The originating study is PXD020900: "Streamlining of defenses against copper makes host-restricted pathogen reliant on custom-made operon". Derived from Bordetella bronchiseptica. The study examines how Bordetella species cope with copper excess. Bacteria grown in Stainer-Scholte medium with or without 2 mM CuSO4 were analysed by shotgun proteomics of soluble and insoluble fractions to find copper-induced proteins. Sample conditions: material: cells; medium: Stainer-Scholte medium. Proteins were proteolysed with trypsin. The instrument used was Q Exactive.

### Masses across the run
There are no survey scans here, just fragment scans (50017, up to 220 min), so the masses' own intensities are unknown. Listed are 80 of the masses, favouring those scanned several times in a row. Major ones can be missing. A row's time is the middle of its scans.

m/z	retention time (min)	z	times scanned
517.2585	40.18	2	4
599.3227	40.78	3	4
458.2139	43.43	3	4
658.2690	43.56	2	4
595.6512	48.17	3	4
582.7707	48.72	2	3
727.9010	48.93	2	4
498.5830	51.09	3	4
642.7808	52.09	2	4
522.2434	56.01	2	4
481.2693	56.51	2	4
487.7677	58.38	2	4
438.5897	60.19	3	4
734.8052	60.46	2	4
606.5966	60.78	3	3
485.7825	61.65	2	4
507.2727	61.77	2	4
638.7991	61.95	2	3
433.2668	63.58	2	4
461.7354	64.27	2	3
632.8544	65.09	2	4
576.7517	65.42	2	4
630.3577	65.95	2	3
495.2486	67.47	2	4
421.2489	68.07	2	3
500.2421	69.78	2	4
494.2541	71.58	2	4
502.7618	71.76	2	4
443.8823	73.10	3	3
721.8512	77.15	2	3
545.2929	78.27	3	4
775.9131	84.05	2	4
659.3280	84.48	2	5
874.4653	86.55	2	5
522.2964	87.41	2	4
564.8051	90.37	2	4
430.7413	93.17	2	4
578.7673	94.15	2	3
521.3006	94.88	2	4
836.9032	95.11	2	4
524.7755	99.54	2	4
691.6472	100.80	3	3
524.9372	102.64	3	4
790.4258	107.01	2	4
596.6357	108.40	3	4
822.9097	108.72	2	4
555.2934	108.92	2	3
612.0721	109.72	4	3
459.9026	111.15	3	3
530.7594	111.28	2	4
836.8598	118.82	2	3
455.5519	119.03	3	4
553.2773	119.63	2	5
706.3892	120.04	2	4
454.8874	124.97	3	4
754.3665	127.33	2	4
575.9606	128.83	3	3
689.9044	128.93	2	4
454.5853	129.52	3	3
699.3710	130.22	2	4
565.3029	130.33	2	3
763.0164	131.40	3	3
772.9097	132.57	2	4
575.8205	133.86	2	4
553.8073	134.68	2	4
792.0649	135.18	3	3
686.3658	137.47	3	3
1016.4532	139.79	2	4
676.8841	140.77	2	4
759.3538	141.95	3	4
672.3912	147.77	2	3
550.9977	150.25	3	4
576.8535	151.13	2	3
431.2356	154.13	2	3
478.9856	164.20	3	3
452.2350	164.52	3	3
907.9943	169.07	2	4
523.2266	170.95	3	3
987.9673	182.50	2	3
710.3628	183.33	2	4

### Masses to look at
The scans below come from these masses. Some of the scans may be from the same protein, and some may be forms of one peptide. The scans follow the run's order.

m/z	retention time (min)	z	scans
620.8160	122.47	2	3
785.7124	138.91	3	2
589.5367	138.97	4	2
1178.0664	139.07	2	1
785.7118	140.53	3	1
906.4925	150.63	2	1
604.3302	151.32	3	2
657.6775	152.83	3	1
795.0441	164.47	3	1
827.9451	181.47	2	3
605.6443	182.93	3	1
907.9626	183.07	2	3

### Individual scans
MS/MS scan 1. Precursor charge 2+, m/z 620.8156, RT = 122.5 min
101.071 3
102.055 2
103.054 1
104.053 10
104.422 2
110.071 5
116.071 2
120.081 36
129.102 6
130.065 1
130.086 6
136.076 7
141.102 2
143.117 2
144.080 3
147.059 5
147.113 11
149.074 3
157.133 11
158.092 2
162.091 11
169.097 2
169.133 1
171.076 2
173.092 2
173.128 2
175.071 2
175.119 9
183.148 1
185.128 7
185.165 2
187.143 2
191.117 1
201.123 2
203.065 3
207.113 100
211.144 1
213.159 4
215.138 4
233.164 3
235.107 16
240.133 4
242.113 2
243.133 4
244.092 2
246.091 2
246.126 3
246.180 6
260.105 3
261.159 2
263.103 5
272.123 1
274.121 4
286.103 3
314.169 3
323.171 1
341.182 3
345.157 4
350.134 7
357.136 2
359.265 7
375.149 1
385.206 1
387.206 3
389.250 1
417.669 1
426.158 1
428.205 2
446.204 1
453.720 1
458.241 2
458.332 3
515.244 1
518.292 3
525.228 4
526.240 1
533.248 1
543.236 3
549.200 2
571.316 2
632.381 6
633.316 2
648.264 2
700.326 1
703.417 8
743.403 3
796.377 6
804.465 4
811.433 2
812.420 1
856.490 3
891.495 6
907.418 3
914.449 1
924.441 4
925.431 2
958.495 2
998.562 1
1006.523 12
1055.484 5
Matched peaks: 147.113 -> y1+, 246.180 -> y2+, 359.265 -> y3+, 458.332 -> y4+, 632.381 -> y5+, 703.417 -> y6+, 804.465 -> y7+, 891.495 -> y8+, 1006.523 -> y9+, 235.107 -> b2+, 350.134 -> b3+, 129.102 -> y1-H2O+, 130.086 -> y1-NH3+, 207.113 -> a2+, 173.092 -> int TA, 175.071 -> int DS-CO, 185.165 -> int VI-CO, 203.065 -> int DS, 213.159 -> int VI, 246.091 -> int AC(pam), 246.126 -> int C(pam)V-CO, 263.103 -> int FD, 274.121 -> int C(pam)V, 345.157 -> int AC(pam)V, 375.149 -> int DSTA, 387.206 -> int C(pam)VI, 446.204 -> int TAC(pam)V, 458.241 -> int AC(pam)VI, 120.081 -> immonium F
Proposed peptide: SFDSTAC(pam)VIVK [90%]
Source protein: Bifunctional purine biosynthesis protein PurH (purH, A0ABR4RB19)

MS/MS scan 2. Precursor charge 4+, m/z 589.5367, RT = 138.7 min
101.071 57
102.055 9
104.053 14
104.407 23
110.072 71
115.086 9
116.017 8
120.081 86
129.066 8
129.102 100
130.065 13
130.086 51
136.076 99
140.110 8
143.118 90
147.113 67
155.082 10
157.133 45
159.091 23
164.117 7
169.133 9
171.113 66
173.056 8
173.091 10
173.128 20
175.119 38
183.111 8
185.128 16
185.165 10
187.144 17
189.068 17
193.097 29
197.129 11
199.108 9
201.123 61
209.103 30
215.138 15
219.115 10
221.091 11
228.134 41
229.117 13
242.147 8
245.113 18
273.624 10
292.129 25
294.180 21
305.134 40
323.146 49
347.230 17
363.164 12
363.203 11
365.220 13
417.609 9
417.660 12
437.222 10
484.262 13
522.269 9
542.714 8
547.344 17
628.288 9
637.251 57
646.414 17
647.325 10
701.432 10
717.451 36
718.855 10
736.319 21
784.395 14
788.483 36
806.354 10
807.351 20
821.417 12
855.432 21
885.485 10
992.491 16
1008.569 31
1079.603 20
Matched peaks: 147.113 -> y1+, 294.180 -> y2+, 365.220 -> y3+, 183.111 -> y3++, 784.395 -> y6+, 855.432 -> y7+, 992.491 -> y8+, 209.103 -> b2+, 323.146 -> b3+, 637.251 -> b6+, 736.319 -> b7+, 807.351 -> b8+, 129.102 -> y1-H2O+, 130.086 -> y1-NH3+, 305.134 -> b3-H2O+, 228.134 -> int GVA, 242.147 -> int AIG, 363.164 -> int AYQ, 101.071 -> immonium Q, 110.072 -> immonium H, 120.081 -> immonium F, 136.076 -> immonium Y
Proposed peptide: HANPC(cam)GVAIGDGTLHAYQQAFK [99%]
Source protein: Bifunctional purine biosynthesis protein PurH (purH, A0ABR4RB19)

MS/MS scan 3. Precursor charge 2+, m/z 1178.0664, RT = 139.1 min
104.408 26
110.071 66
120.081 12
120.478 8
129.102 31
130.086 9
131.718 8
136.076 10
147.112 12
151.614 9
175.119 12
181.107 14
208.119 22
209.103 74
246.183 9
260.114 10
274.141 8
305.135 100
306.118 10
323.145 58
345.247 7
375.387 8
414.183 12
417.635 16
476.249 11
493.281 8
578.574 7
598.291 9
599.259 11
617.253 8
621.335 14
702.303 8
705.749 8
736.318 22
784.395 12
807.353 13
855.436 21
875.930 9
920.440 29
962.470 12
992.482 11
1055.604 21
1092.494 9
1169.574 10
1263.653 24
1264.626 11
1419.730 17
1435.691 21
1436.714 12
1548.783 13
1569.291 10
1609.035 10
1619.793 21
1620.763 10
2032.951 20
Same neutral mass as scan 2, at another charge and at about the same time. The peaks in common include that scan's b2+, b3+, b7+, b8+, y1+, y6+, y7+ and y8+.
Matched peaks: 147.112 -> y1+, 493.281 -> y4+, 621.335 -> y5+, 784.395 -> y6+, 855.436 -> y7+, 992.482 -> y8+, 1263.653 -> y11+, 1435.691 -> y13+, 1548.783 -> y14+, 1619.793 -> y15+, 209.103 -> b2+, 323.145 -> b3+, 736.318 -> b7+, 807.353 -> b8+, 920.440 -> b9+, 1092.494 -> b11+, 129.102 -> y1-H2O+, 130.086 -> y1-NH3+, 476.249 -> y4-NH3+, 305.135 -> b3-H2O+, 306.118 -> b3-NH3+, 181.107 -> a2+, 414.183 -> int PC(cam)GV, 110.071 -> immonium H, 120.081 -> immonium F, 136.076 -> immonium Y
Proposed peptide: HANPC(cam)GVAIGDGTLHAYQQAFK [99%]
Source protein: Bifunctional purine biosynthesis protein PurH (purH, A0ABR4RB19)

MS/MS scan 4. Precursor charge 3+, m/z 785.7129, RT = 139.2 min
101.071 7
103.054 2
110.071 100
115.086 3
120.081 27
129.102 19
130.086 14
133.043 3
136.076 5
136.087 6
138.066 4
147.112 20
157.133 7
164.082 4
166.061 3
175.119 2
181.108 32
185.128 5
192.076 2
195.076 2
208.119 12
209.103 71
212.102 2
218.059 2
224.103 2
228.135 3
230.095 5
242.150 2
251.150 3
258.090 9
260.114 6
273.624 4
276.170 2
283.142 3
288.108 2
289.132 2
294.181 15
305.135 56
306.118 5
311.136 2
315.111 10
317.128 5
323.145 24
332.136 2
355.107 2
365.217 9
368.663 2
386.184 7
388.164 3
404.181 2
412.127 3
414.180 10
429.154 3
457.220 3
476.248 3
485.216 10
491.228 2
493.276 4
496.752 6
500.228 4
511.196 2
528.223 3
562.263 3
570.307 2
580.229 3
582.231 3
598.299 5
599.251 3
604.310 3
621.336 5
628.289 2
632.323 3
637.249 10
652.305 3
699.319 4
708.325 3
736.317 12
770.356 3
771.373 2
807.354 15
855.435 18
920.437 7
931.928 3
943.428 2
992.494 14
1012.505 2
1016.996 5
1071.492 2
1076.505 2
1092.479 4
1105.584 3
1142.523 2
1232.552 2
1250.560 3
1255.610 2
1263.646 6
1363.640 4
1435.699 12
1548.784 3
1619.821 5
Same neutral mass as scan 2, in a different charge state and at about the same time. Recurring here: that scan's b6+, b7+, b8+, y1+, y2+, y3+, y7+ and y8+.
Matched peaks: 147.112 -> y1+, 294.181 -> y2+, 365.217 -> y3+, 493.276 -> y4+, 621.336 -> y5+, 855.435 -> y7+, 992.494 -> y8+, 496.752 -> y8++, 1105.584 -> y9+, 1263.646 -> y11+, 632.323 -> y11++, 1435.699 -> y13+, 1548.784 -> y14+, 1619.821 -> y15+, 1016.996 -> y19++, 209.103 -> b2+, 323.145 -> b3+, 580.229 -> b5+, 637.249 -> b6+, 736.317 -> b7+, 368.663 -> b7++, 807.354 -> b8+, 404.181 -> b8++, 920.437 -> b9+, 1092.479 -> b11+, 1250.560 -> b13+, 1363.640 -> b14+, 931.928 -> b18++, 129.102 -> y1-H2O+, 130.086 -> y1-NH3+, 276.170 -> y2-H2O+, 476.248 -> y4-NH3+, 604.310 -> y5-NH3+, 305.135 -> b3-H2O+, 306.118 -> b3-NH3+, 1232.552 -> b13-H2O+, 181.108 -> a2+, 708.325 -> a7+, 157.133 -> int AI-CO, 185.128 -> int AI, 212.102 -> int NP, 218.059 -> int C(cam)G, 228.135 -> int GVA, 230.095 -> int PC(cam)-CO, 242.150 -> int AIG, 251.150 -> int LH, 258.090 -> int PC(cam), 315.111 -> int PC(cam)G, 317.128 -> int C(cam)GV, 388.164 -> int C(cam)GVA, 414.180 -> int PC(cam)GV, 429.154 -> int NPC(cam)G, 485.216 -> int PC(cam)GVA, 500.228 -> int HAYQ, 598.299 -> int PC(cam)GVAI, 101.071 -> immonium Q, 110.071 -> immonium H, 120.081 -> immonium F, 133.043 -> immonium C(cam), 136.076 -> immonium Y
Proposed peptide: HANPC(cam)GVAIGDGTLHAYQQAFK [99%]
Source protein: Bifunctional purine biosynthesis protein PurH (purH, A0ABR4RB19)

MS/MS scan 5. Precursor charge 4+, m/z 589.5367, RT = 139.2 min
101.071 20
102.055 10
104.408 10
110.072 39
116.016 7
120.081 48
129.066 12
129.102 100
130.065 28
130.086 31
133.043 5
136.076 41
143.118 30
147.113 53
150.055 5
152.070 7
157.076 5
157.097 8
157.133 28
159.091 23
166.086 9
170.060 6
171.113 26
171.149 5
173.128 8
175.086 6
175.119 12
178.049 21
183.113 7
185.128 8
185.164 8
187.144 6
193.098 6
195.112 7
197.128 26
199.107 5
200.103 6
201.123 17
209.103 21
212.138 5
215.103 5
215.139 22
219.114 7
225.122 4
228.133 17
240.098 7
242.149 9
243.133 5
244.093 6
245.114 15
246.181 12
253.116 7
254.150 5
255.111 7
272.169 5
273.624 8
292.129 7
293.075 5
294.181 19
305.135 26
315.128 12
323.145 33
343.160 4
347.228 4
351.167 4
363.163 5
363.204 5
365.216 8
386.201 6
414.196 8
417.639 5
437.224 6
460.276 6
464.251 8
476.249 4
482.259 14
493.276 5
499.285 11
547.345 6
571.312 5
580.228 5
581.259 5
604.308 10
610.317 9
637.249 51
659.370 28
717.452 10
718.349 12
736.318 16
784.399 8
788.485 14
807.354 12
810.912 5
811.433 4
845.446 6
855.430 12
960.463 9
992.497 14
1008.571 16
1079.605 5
The same precursor as scan 2. Recurring here: that scan's b8+, y1+, y2+, y3+, y3++, y6+, y7+ and y8+.
Matched peaks: 147.113 -> y1+, 294.181 -> y2+, 365.216 -> y3+, 183.113 -> y3++, 493.276 -> y4+, 784.399 -> y6+, 855.430 -> y7+, 992.497 -> y8+, 718.349 -> y13++, 209.103 -> b2+, 323.145 -> b3+, 580.228 -> b5+, 637.249 -> b6+, 736.318 -> b7+, 807.354 -> b8+, 129.102 -> y1-H2O+, 130.086 -> y1-NH3+, 476.249 -> y4-NH3+, 604.308 -> y5-NH3+, 305.135 -> b3-H2O+, 242.149 -> int AIG, 343.160 -> int IGDG, 363.163 -> int AYQ, 101.071 -> immonium Q, 110.072 -> immonium H, 120.081 -> immonium F, 133.043 -> immonium C(cam), 136.076 -> immonium Y
Proposed peptide: HANPC(cam)GVAIGDGTLHAYQQAFK [99%]
Source protein: Bifunctional purine biosynthesis protein PurH (purH, A0ABR4RB19)
Looks chimeric with: VAGYAAVTVSLK/2 at m/z 589.84, with 171.113 -> b2+, 228.133 -> b3+, 347.228 -> y3+, 547.345 -> y5+, 717.452 -> y7+, 788.485 -> y8+, 1008.571 -> y10+, 1079.605 -> y11+

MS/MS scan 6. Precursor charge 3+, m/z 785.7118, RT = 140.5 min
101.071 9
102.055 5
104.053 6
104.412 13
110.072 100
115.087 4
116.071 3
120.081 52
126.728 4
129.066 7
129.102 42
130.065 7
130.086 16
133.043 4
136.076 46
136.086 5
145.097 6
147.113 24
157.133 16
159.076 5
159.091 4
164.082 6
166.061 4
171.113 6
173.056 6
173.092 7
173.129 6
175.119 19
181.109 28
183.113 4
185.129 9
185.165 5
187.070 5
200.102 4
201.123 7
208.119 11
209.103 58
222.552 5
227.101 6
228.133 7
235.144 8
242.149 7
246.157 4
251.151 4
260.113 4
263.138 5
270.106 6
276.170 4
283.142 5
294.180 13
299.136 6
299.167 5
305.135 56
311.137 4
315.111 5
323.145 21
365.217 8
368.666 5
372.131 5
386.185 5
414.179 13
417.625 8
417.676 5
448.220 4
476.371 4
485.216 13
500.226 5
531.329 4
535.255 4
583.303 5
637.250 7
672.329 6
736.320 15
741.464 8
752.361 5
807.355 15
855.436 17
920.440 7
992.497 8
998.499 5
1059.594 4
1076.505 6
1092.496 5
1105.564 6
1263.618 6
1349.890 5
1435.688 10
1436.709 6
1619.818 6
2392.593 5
The same precursor as scan 4. The peaks in common include scan 4's b11+, y1+, y2+, y3+, y7+, y8+, y13+ and y15+.
Matched peaks: 147.113 -> y1+, 294.180 -> y2+, 365.217 -> y3+, 183.113 -> y3++, 855.436 -> y7+, 992.497 -> y8+, 1435.688 -> y13+, 1619.818 -> y15+, 209.103 -> b2+, 323.145 -> b3+, 637.250 -> b6+, 736.320 -> b7+, 368.666 -> b7++, 807.355 -> b8+, 920.440 -> b9+, 1092.496 -> b11+, 129.102 -> y1-H2O+, 130.086 -> y1-NH3+, 276.170 -> y2-H2O+, 305.135 -> b3-H2O+, 181.109 -> a2+, 157.133 -> int AI-CO, 159.076 -> int GT, 171.113 -> int VA, 173.056 -> int GD, 185.129 -> int AI, 200.102 -> int QA, 228.133 -> int GVA, 242.149 -> int AIG, 251.151 -> int LH, 283.142 -> int ANP, 315.111 -> int PC(cam)G, 372.131 -> int NPC(cam), 414.179 -> int PC(cam)GV, 485.216 -> int PC(cam)GVA, 500.226 -> int HAYQ, 101.071 -> immonium Q, 110.072 -> immonium H, 120.081 -> immonium F, 133.043 -> immonium C(cam), 136.076 -> immonium Y
Proposed peptide: HANPC(cam)GVAIGDGTLHAYQQAFK [99%]
Source protein: Bifunctional purine biosynthesis protein PurH (purH, A0ABR4RB19)

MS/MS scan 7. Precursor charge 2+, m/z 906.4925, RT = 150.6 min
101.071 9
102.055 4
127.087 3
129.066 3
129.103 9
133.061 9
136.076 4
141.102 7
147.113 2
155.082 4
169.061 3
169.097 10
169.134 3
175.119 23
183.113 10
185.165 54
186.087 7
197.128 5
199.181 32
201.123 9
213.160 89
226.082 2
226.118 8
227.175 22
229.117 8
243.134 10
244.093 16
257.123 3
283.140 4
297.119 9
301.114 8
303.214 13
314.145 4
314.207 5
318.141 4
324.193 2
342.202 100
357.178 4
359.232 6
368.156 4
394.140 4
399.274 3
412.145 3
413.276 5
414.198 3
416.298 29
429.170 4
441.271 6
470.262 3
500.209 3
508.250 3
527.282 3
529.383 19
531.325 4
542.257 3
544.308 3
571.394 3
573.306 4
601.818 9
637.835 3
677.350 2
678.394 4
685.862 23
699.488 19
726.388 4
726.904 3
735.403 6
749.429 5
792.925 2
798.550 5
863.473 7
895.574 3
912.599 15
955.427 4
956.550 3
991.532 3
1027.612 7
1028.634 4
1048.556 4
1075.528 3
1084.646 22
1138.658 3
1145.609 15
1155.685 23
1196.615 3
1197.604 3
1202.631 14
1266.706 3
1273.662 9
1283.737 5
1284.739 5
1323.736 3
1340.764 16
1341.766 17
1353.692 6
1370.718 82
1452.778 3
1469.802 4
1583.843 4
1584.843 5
Matched peaks: 175.119 -> y1+, 303.214 -> y2+, 416.298 -> y3+, 531.325 -> y4+, 678.394 -> y5+, 749.429 -> y6+, 863.473 -> y7+, 991.532 -> y8+, 1048.556 -> y9+, 1145.609 -> y10+, 573.306 -> y10++, 1202.631 -> y11+, 601.818 -> y11++, 1273.662 -> y12+, 1370.718 -> y13+, 685.862 -> y13++, 735.403 -> y14++, 213.160 -> b2+, 342.202 -> b3+, 441.271 -> b4+, 399.274 -> y3-NH3+, 1353.692 -> y13-NH3+, 677.350 -> y13-NH3++, 726.388 -> y14-H2O++, 324.193 -> b3-H2O+, 185.165 -> a2+, 314.207 -> a3+, 413.276 -> a4+, 127.087 -> int GP-CO, 129.066 -> int AG, 141.102 -> int PA-CO, 155.082 -> int GP, 169.097 -> int PA, 169.134 -> int VP-CO, 186.087 -> int GQ, 197.128 -> int VP, 201.123 -> int EV-CO, 226.118 -> int PAG, 229.117 -> int EV, 243.134 -> int LE, 283.140 -> int PGQ, 314.145 -> int QNA, 508.250 -> int PAGPGQ, 101.071 -> immonium Q, 102.055 -> immonium E
Proposed peptide: VLEVPAGPGQNAFDIKR via the M+1 peak [99%]
Source protein: Bifunctional purine biosynthesis protein PurH (purH, A0ABR4RB19)

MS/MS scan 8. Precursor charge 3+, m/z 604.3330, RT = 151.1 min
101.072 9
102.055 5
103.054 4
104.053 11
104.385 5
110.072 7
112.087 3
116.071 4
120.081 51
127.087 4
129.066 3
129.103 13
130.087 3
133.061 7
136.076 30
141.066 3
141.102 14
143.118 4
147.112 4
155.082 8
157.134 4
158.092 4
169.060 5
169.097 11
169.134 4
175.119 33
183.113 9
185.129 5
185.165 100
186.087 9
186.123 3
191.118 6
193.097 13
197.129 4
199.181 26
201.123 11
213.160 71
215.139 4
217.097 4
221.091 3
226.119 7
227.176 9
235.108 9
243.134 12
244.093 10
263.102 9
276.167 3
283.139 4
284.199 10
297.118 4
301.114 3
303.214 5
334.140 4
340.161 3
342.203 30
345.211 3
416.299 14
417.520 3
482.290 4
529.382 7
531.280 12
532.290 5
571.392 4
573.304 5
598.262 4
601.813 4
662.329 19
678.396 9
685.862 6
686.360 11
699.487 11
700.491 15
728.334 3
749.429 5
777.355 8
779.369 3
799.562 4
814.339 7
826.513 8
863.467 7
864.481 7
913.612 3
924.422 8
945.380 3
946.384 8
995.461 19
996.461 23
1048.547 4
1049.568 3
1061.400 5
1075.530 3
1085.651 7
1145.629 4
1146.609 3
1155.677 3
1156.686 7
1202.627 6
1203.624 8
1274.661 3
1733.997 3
Matched peaks: 175.119 -> y1+, 303.214 -> y2+, 416.299 -> y3+, 678.396 -> y5+, 749.429 -> y6+, 863.467 -> y7+, 1048.547 -> y9+, 573.304 -> y10++, 1202.627 -> y11+, 601.813 -> y11++, 685.862 -> y13++, 213.160 -> b2+, 342.203 -> b3+, 158.092 -> y1-NH3+, 185.165 -> a2+, 226.119 -> int PAG, 283.139 -> int PGQ, 334.140 -> int AFD, 340.161 -> int GPGQ, 101.072 -> immonium Q, 102.055 -> immonium E, 112.087 -> immonium R-NH3, 120.081 -> immonium F, 1203.624 -> y11+ isotope
Proposed peptide: VLEVPAGPGQNAFDIKR [99%]
Source protein: Bifunctional purine biosynthesis protein PurH (purH, A0ABR4RB19)

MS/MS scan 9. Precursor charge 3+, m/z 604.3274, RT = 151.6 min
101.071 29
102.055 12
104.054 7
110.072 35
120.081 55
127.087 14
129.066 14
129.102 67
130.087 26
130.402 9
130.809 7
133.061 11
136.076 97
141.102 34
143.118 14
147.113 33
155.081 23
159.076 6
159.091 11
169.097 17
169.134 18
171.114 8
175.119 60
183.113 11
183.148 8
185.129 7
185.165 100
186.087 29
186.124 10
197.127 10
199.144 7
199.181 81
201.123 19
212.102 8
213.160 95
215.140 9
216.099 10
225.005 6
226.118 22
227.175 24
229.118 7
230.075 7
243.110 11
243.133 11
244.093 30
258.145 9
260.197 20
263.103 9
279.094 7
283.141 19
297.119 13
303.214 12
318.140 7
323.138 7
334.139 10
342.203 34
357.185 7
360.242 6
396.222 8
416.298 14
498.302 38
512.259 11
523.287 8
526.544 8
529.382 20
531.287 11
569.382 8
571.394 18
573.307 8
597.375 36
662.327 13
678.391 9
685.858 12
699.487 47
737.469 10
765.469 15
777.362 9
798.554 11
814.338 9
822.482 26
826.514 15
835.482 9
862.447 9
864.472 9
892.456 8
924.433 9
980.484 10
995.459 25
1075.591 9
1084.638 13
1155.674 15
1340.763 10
Same precursor as scan 8 and at about the same time. Shared peaks include that scan's b2+, b3+, y1+, y2+, y3+, y5+, y10++ and y13++.
Matched peaks: 175.119 -> y1+, 303.214 -> y2+, 416.298 -> y3+, 678.391 -> y5+, 573.307 -> y10++, 685.858 -> y13++, 213.160 -> b2+, 342.203 -> b3+, 185.165 -> a2+, 212.102 -> int GPG, 226.118 -> int PAG, 283.141 -> int PGQ, 334.139 -> int AFD, 101.071 -> immonium Q, 102.055 -> immonium E, 120.081 -> immonium F
Proposed peptide: VLEVPAGPGQNAFDIKR [90%]
Source protein: Bifunctional purine biosynthesis protein PurH (purH, A0ABR4RB19)

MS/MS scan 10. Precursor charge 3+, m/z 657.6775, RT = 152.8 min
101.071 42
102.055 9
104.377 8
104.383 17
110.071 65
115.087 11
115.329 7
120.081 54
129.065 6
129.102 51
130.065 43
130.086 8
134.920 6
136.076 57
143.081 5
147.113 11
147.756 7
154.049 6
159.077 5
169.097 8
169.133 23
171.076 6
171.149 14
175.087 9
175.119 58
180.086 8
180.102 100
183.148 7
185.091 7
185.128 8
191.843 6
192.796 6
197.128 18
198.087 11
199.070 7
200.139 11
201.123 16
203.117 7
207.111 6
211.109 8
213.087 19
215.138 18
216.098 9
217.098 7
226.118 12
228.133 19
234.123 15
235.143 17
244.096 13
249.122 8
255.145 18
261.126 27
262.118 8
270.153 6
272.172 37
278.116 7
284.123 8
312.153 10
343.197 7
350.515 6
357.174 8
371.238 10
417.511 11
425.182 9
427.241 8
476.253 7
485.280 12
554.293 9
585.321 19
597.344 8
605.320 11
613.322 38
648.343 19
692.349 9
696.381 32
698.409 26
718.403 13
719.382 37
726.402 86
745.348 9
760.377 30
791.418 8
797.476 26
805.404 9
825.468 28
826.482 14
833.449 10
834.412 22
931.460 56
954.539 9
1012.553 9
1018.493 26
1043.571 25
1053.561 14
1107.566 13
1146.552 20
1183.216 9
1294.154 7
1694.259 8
Matched peaks: 175.119 -> y1+, 272.172 -> y2+, 371.238 -> y3+, 485.280 -> y4+, 648.343 -> y5+, 719.382 -> y6+, 834.412 -> y7+, 931.460 -> y8+, 1018.493 -> y9+, 1146.552 -> y10+, 427.241 -> b5+, 613.322 -> b6+, 726.402 -> b7+, 825.468 -> b8+, 255.145 -> y2-NH3+, 120.081 -> b2-NH3++, 585.321 -> a6+, 698.409 -> a7+, 797.476 -> a8+, 284.123 -> int PDA, 101.071 -> immonium Q, 136.076 -> immonium Y
Proposed peptide: RVGGGWLVQSPDAYNVPR [99%]
Source protein: Bifunctional purine biosynthesis protein PurH (purH, A0ABR4RB19)

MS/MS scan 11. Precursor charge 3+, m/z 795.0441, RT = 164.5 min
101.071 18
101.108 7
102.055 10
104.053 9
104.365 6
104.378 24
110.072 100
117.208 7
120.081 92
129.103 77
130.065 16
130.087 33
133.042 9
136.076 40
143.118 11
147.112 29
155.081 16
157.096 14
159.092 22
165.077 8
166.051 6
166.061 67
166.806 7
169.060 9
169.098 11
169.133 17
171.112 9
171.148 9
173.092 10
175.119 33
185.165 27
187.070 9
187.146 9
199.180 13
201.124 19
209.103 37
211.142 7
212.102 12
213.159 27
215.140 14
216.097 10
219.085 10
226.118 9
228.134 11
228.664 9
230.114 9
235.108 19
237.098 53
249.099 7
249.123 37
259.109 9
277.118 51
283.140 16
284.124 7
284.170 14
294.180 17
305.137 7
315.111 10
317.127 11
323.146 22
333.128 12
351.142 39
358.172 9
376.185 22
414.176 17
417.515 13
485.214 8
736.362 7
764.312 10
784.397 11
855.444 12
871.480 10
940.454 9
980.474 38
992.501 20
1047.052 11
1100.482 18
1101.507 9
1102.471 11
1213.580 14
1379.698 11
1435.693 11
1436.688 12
Relative to scan 3, the neutral mass is about 27.99 Da heavier. Recurring here: scan 3's y1+, y6+, y7+, y8+ and y13+. Moved by the same mass: scan 3's b2+ to 237.098, b3+ to 351.142, b7+ to 764.312.
Matched peaks: 147.112 -> y1+, 294.180 -> y2+, 784.397 -> y6+, 855.444 -> y7+, 992.501 -> y8+, 1435.693 -> y13+, 166.061 -> b1+, 237.098 -> b2+, 351.142 -> b3+, 333.128 -> b6++, 764.312 -> b7+, 129.103 -> y1-H2O+, 130.087 -> y1-NH3+, 219.085 -> b2-H2O+, 1102.471 -> b11-H2O+, 209.103 -> a2+, 323.146 -> a3+, 228.134 -> int GVA, 283.140 -> int ANP, 315.111 -> int PC(cam)G, 317.127 -> int C(cam)GV, 485.214 -> int PC(cam)GVA, 101.071 -> immonium Q, 101.108 -> immonium K, 110.072 -> immonium H, 120.081 -> immonium F, 133.042 -> immonium C(cam), 136.076 -> immonium Y, 1436.688 -> y13+ isotope
Proposed peptide: (fo)-HANPC(cam)GVAIGDGTLHAYQQAFK [90%]
Source protein: Bifunctional purine biosynthesis protein PurH (purH, A0ABR4RB19)

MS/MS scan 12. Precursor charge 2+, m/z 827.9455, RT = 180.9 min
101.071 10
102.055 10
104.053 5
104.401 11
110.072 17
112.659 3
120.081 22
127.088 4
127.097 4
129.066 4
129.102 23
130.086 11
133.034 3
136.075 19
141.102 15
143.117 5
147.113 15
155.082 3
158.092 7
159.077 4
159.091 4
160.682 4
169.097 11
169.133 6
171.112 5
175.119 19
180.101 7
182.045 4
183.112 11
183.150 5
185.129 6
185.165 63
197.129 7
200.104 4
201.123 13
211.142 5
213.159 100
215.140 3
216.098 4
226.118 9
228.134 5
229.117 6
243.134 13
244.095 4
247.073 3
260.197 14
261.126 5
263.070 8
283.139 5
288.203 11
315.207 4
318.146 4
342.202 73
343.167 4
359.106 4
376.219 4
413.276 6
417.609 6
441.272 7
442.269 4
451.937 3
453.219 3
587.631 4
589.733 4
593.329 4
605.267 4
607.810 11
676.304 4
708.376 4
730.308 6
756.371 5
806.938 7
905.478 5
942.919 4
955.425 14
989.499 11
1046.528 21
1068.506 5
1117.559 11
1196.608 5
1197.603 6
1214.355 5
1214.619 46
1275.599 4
Against scan 9, this peptide measures about 156.08 Da lighter. Shared peaks include scan 9's b2+ and b3+. Moved by the same mass, divided by the ion's charge: that scan's y13++ to 607.810 (y12++ here).
Matched peaks: 147.113 -> y1+, 260.197 -> y2+, 593.329 -> y5+, 989.499 -> y9+, 1046.528 -> y10+, 1117.559 -> y11+, 1214.619 -> y12+, 607.810 -> y12++, 213.159 -> b2+, 342.202 -> b3+, 441.272 -> b4+, 129.102 -> y1-H2O+, 130.086 -> y1-NH3+, 1196.608 -> y12-H2O+, 1197.603 -> y12-NH3+, 185.165 -> a2+, 413.276 -> a4+, 127.088 -> int GP-CO, 129.066 -> int AG, 141.102 -> int PA-CO, 155.082 -> int GP, 169.097 -> int PA, 169.133 -> int VP-CO, 197.129 -> int VP, 201.123 -> int EV-CO, 215.140 -> int LE-CO, 226.118 -> int PAG, 229.117 -> int EV, 243.134 -> int LE, 283.139 -> int PGQ, 101.071 -> immonium Q, 102.055 -> immonium E, 120.081 -> immonium F
Proposed peptide: VLEVPAGPGQNAFDIK [99%]
Source protein: Bifunctional purine biosynthesis protein PurH (purH, A0ABR4RB19)

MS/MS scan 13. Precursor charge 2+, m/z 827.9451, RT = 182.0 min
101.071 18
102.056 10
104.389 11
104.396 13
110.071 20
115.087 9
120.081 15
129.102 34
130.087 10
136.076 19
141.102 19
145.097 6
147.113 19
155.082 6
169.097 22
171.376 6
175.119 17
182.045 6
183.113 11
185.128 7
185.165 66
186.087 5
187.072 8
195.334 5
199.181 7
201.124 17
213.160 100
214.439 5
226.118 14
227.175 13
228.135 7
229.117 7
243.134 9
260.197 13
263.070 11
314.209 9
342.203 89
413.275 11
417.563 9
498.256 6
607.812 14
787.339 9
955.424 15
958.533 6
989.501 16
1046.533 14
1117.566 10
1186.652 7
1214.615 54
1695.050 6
The same precursor as scan 12. Recurring here: that scan's b3+, y1+, y2+, y9+, y10+, y11+, y12+ and y12++.
Matched peaks: 147.113 -> y1+, 260.197 -> y2+, 989.501 -> y9+, 1046.533 -> y10+, 1117.566 -> y11+, 1214.615 -> y12+, 607.812 -> y12++, 213.160 -> b2+, 342.203 -> b3+, 129.102 -> y1-H2O+, 130.087 -> y1-NH3+, 185.165 -> a2+, 314.209 -> a3+, 141.102 -> int PA-CO, 155.082 -> int GP, 169.097 -> int PA, 186.087 -> int GQ, 201.124 -> int EV-CO, 226.118 -> int PAG, 229.117 -> int EV, 243.134 -> int LE, 101.071 -> immonium Q, 102.056 -> immonium E, 120.081 -> immonium F
Proposed peptide: VLEVPAGPGQNAFDIK [99%]
Source protein: Bifunctional purine biosynthesis protein PurH (purH, A0ABR4RB19)

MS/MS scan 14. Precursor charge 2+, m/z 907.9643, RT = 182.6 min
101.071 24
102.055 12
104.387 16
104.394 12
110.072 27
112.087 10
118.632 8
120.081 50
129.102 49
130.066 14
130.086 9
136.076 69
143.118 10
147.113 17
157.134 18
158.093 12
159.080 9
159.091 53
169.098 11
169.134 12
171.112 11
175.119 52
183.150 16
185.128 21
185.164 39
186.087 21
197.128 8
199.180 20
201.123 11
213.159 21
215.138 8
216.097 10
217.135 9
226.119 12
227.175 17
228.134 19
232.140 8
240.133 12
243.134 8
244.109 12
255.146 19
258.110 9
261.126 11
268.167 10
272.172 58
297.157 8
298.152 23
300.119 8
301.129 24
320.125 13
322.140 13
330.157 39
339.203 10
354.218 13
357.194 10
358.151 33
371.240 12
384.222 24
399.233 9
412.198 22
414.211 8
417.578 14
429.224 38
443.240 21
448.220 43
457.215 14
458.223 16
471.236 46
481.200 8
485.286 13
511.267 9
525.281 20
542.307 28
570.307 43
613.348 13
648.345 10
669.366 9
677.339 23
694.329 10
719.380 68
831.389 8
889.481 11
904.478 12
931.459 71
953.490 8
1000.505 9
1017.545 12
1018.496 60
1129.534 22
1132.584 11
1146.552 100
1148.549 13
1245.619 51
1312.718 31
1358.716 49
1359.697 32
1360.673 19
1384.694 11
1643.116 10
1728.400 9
Relative to scan 10, the neutral mass is about 156.10 Da lighter. Recurring here: scan 10's y2+, y3+, y4+, y5+, y6+, y8+, y9+ and y10+. Moved by the same mass: scan 10's b6+ to 457.215 (b5+ here), b7+ to 570.307 (b6+ here), b8+ to 669.366 (b7+ here).
Matched peaks: 175.119 -> y1+, 272.172 -> y2+, 371.240 -> y3+, 485.286 -> y4+, 648.345 -> y5+, 719.380 -> y6+, 931.459 -> y8+, 1018.496 -> y9+, 1146.552 -> y10+, 1245.619 -> y11+, 1358.716 -> y12+, 457.215 -> b5+, 570.307 -> b6+, 669.366 -> b7+, 158.093 -> y1-NH3+, 255.146 -> y2-NH3+, 354.218 -> y3-NH3+, 1129.534 -> y10-NH3+, 129.102 -> a2+, 429.224 -> a5+, 542.307 -> a6+, 300.119 -> int SPD, 301.129 -> int GGW, 357.194 -> int GWL, 358.151 -> int GGGW, 414.211 -> int GGWL, 448.220 -> int AYNV, 101.071 -> immonium Q, 112.087 -> immonium R-NH3, 136.076 -> immonium Y, 159.091 -> immonium W
Proposed peptide: VGGGWLVQSPDAYNVPR [99%]
Source protein: Bifunctional purine biosynthesis protein PurH (purH, A0ABR4RB19)

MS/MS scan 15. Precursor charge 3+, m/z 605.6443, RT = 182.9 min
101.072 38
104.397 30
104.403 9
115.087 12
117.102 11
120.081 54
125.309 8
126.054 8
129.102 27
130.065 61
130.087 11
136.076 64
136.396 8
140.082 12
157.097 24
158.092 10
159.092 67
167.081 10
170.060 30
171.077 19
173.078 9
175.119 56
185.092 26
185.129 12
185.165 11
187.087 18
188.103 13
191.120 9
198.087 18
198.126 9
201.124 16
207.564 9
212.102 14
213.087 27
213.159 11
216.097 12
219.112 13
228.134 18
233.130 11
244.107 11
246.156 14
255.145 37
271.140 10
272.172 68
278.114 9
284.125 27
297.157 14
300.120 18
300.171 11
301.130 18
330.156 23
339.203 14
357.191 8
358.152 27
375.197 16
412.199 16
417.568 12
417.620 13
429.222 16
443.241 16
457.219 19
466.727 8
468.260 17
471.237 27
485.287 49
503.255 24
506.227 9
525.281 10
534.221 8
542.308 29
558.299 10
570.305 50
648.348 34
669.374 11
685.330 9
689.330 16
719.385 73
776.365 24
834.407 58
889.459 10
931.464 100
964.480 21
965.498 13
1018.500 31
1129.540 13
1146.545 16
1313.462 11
Same neutral mass as scan 14, in a different charge state and at about the same time. Recurring here: that scan's y1+, y2+, y4+, y5+, y6+, y8+, y9+ and y10+.
Matched peaks: 175.119 -> y1+, 272.172 -> y2+, 485.287 -> y4+, 648.348 -> y5+, 719.385 -> y6+, 834.407 -> y7+, 931.464 -> y8+, 1018.500 -> y9+, 1146.545 -> y10+, 157.097 -> b2+, 271.140 -> b4+, 457.219 -> b5+, 570.305 -> b6+, 669.374 -> b7+, 158.092 -> y1-NH3+, 255.145 -> y2-NH3+, 468.260 -> y4-NH3+, 1129.540 -> y10-NH3+, 964.480 -> b10-NH3+, 129.102 -> a2+, 429.222 -> a5+, 542.308 -> a6+, 167.081 -> int SP-H2O, 185.092 -> int SP, 185.165 -> int LV-CO, 188.103 -> int QS-CO, 198.087 -> int QS-H2O, 213.087 -> int PD, 213.159 -> int LV, 216.097 -> int QS, 228.134 -> int VQ, 244.107 -> int GW, 278.114 -> int YN, 284.125 -> int PDA, 300.120 -> int SPD, 300.171 -> int WL, 301.130 -> int GGW, 357.191 -> int GWL, 358.152 -> int GGGW, 101.072 -> immonium Q, 136.076 -> immonium Y, 159.092 -> immonium W
Proposed peptide: VGGGWLVQSPDAYNVPR [99%]
Source protein: Bifunctional purine biosynthesis protein PurH (purH, A0ABR4RB19)

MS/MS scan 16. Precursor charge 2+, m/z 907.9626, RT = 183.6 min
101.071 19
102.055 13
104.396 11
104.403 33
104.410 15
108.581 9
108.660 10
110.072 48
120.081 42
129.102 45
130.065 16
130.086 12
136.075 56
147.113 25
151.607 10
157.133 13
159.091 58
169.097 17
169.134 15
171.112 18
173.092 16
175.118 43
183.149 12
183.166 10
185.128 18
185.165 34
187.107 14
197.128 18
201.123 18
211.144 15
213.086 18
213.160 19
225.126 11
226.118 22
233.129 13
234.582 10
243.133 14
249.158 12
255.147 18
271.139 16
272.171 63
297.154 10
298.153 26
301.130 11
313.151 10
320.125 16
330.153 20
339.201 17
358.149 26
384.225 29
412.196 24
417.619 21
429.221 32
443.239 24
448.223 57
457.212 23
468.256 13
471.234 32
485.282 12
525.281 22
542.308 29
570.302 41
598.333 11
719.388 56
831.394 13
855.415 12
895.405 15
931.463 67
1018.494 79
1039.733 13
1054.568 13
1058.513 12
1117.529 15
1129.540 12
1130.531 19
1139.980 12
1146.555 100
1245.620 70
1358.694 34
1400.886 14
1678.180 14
The same neutral mass as scan 15, at another charge. Recurring here: scan 15's b6+, y1+, y2+, y4+, y6+, y8+, y9+ and y10+.
Matched peaks: 175.118 -> y1+, 272.171 -> y2+, 485.282 -> y4+, 719.388 -> y6+, 931.463 -> y8+, 1018.494 -> y9+, 1146.555 -> y10+, 1245.620 -> y11+, 1358.694 -> y12+, 271.139 -> b4+, 570.302 -> b6+, 255.147 -> y2-NH3+, 468.256 -> y4-NH3+, 129.102 -> a2+, 542.308 -> a6+, 169.134 -> int VP-CO, 185.165 -> int LV-CO, 197.128 -> int VP, 213.086 -> int PD, 213.160 -> int LV, 301.130 -> int GGW, 313.151 -> int QSP, 358.149 -> int GGGW, 101.071 -> immonium Q, 136.075 -> immonium Y, 159.091 -> immonium W
Proposed peptide: VGGGWLVQSPDAYNVPR [99%]
Source protein: Bifunctional purine biosynthesis protein PurH (purH, A0ABR4RB19)

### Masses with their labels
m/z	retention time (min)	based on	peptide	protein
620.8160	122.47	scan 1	SFDSTAC(pam)VIVK	purH
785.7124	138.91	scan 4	HANPC(cam)GVAIGDGTLHAYQQAFK	purH
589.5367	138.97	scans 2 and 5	HANPC(cam)GVAIGDGTLHAYQQAFK	purH
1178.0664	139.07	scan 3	HANPC(cam)GVAIGDGTLHAYQQAFK	purH
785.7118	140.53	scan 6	HANPC(cam)GVAIGDGTLHAYQQAFK	purH
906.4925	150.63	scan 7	VLEVPAGPGQNAFDIKR via the M+1 peak	purH
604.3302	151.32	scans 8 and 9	VLEVPAGPGQNAFDIKR	purH
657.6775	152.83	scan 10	RVGGGWLVQSPDAYNVPR	purH
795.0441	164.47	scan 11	(fo)-HANPC(cam)GVAIGDGTLHAYQQAFK	purH
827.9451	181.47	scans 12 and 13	VLEVPAGPGQNAFDIK	purH
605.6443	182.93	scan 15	VGGGWLVQSPDAYNVPR	purH
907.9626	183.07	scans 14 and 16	VGGGWLVQSPDAYNVPR	purH

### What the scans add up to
- Scans 1, 2, 3, 4, 5, 6, 7, 8, 9, 10, 11, 12, 13, 14, 15 and 16: 6 peptides of Bifunctional purine biosynthesis protein PurH (purH, A0ABR4RB19). These scans cover residues 279-311 and 365-398 of its 529 residues.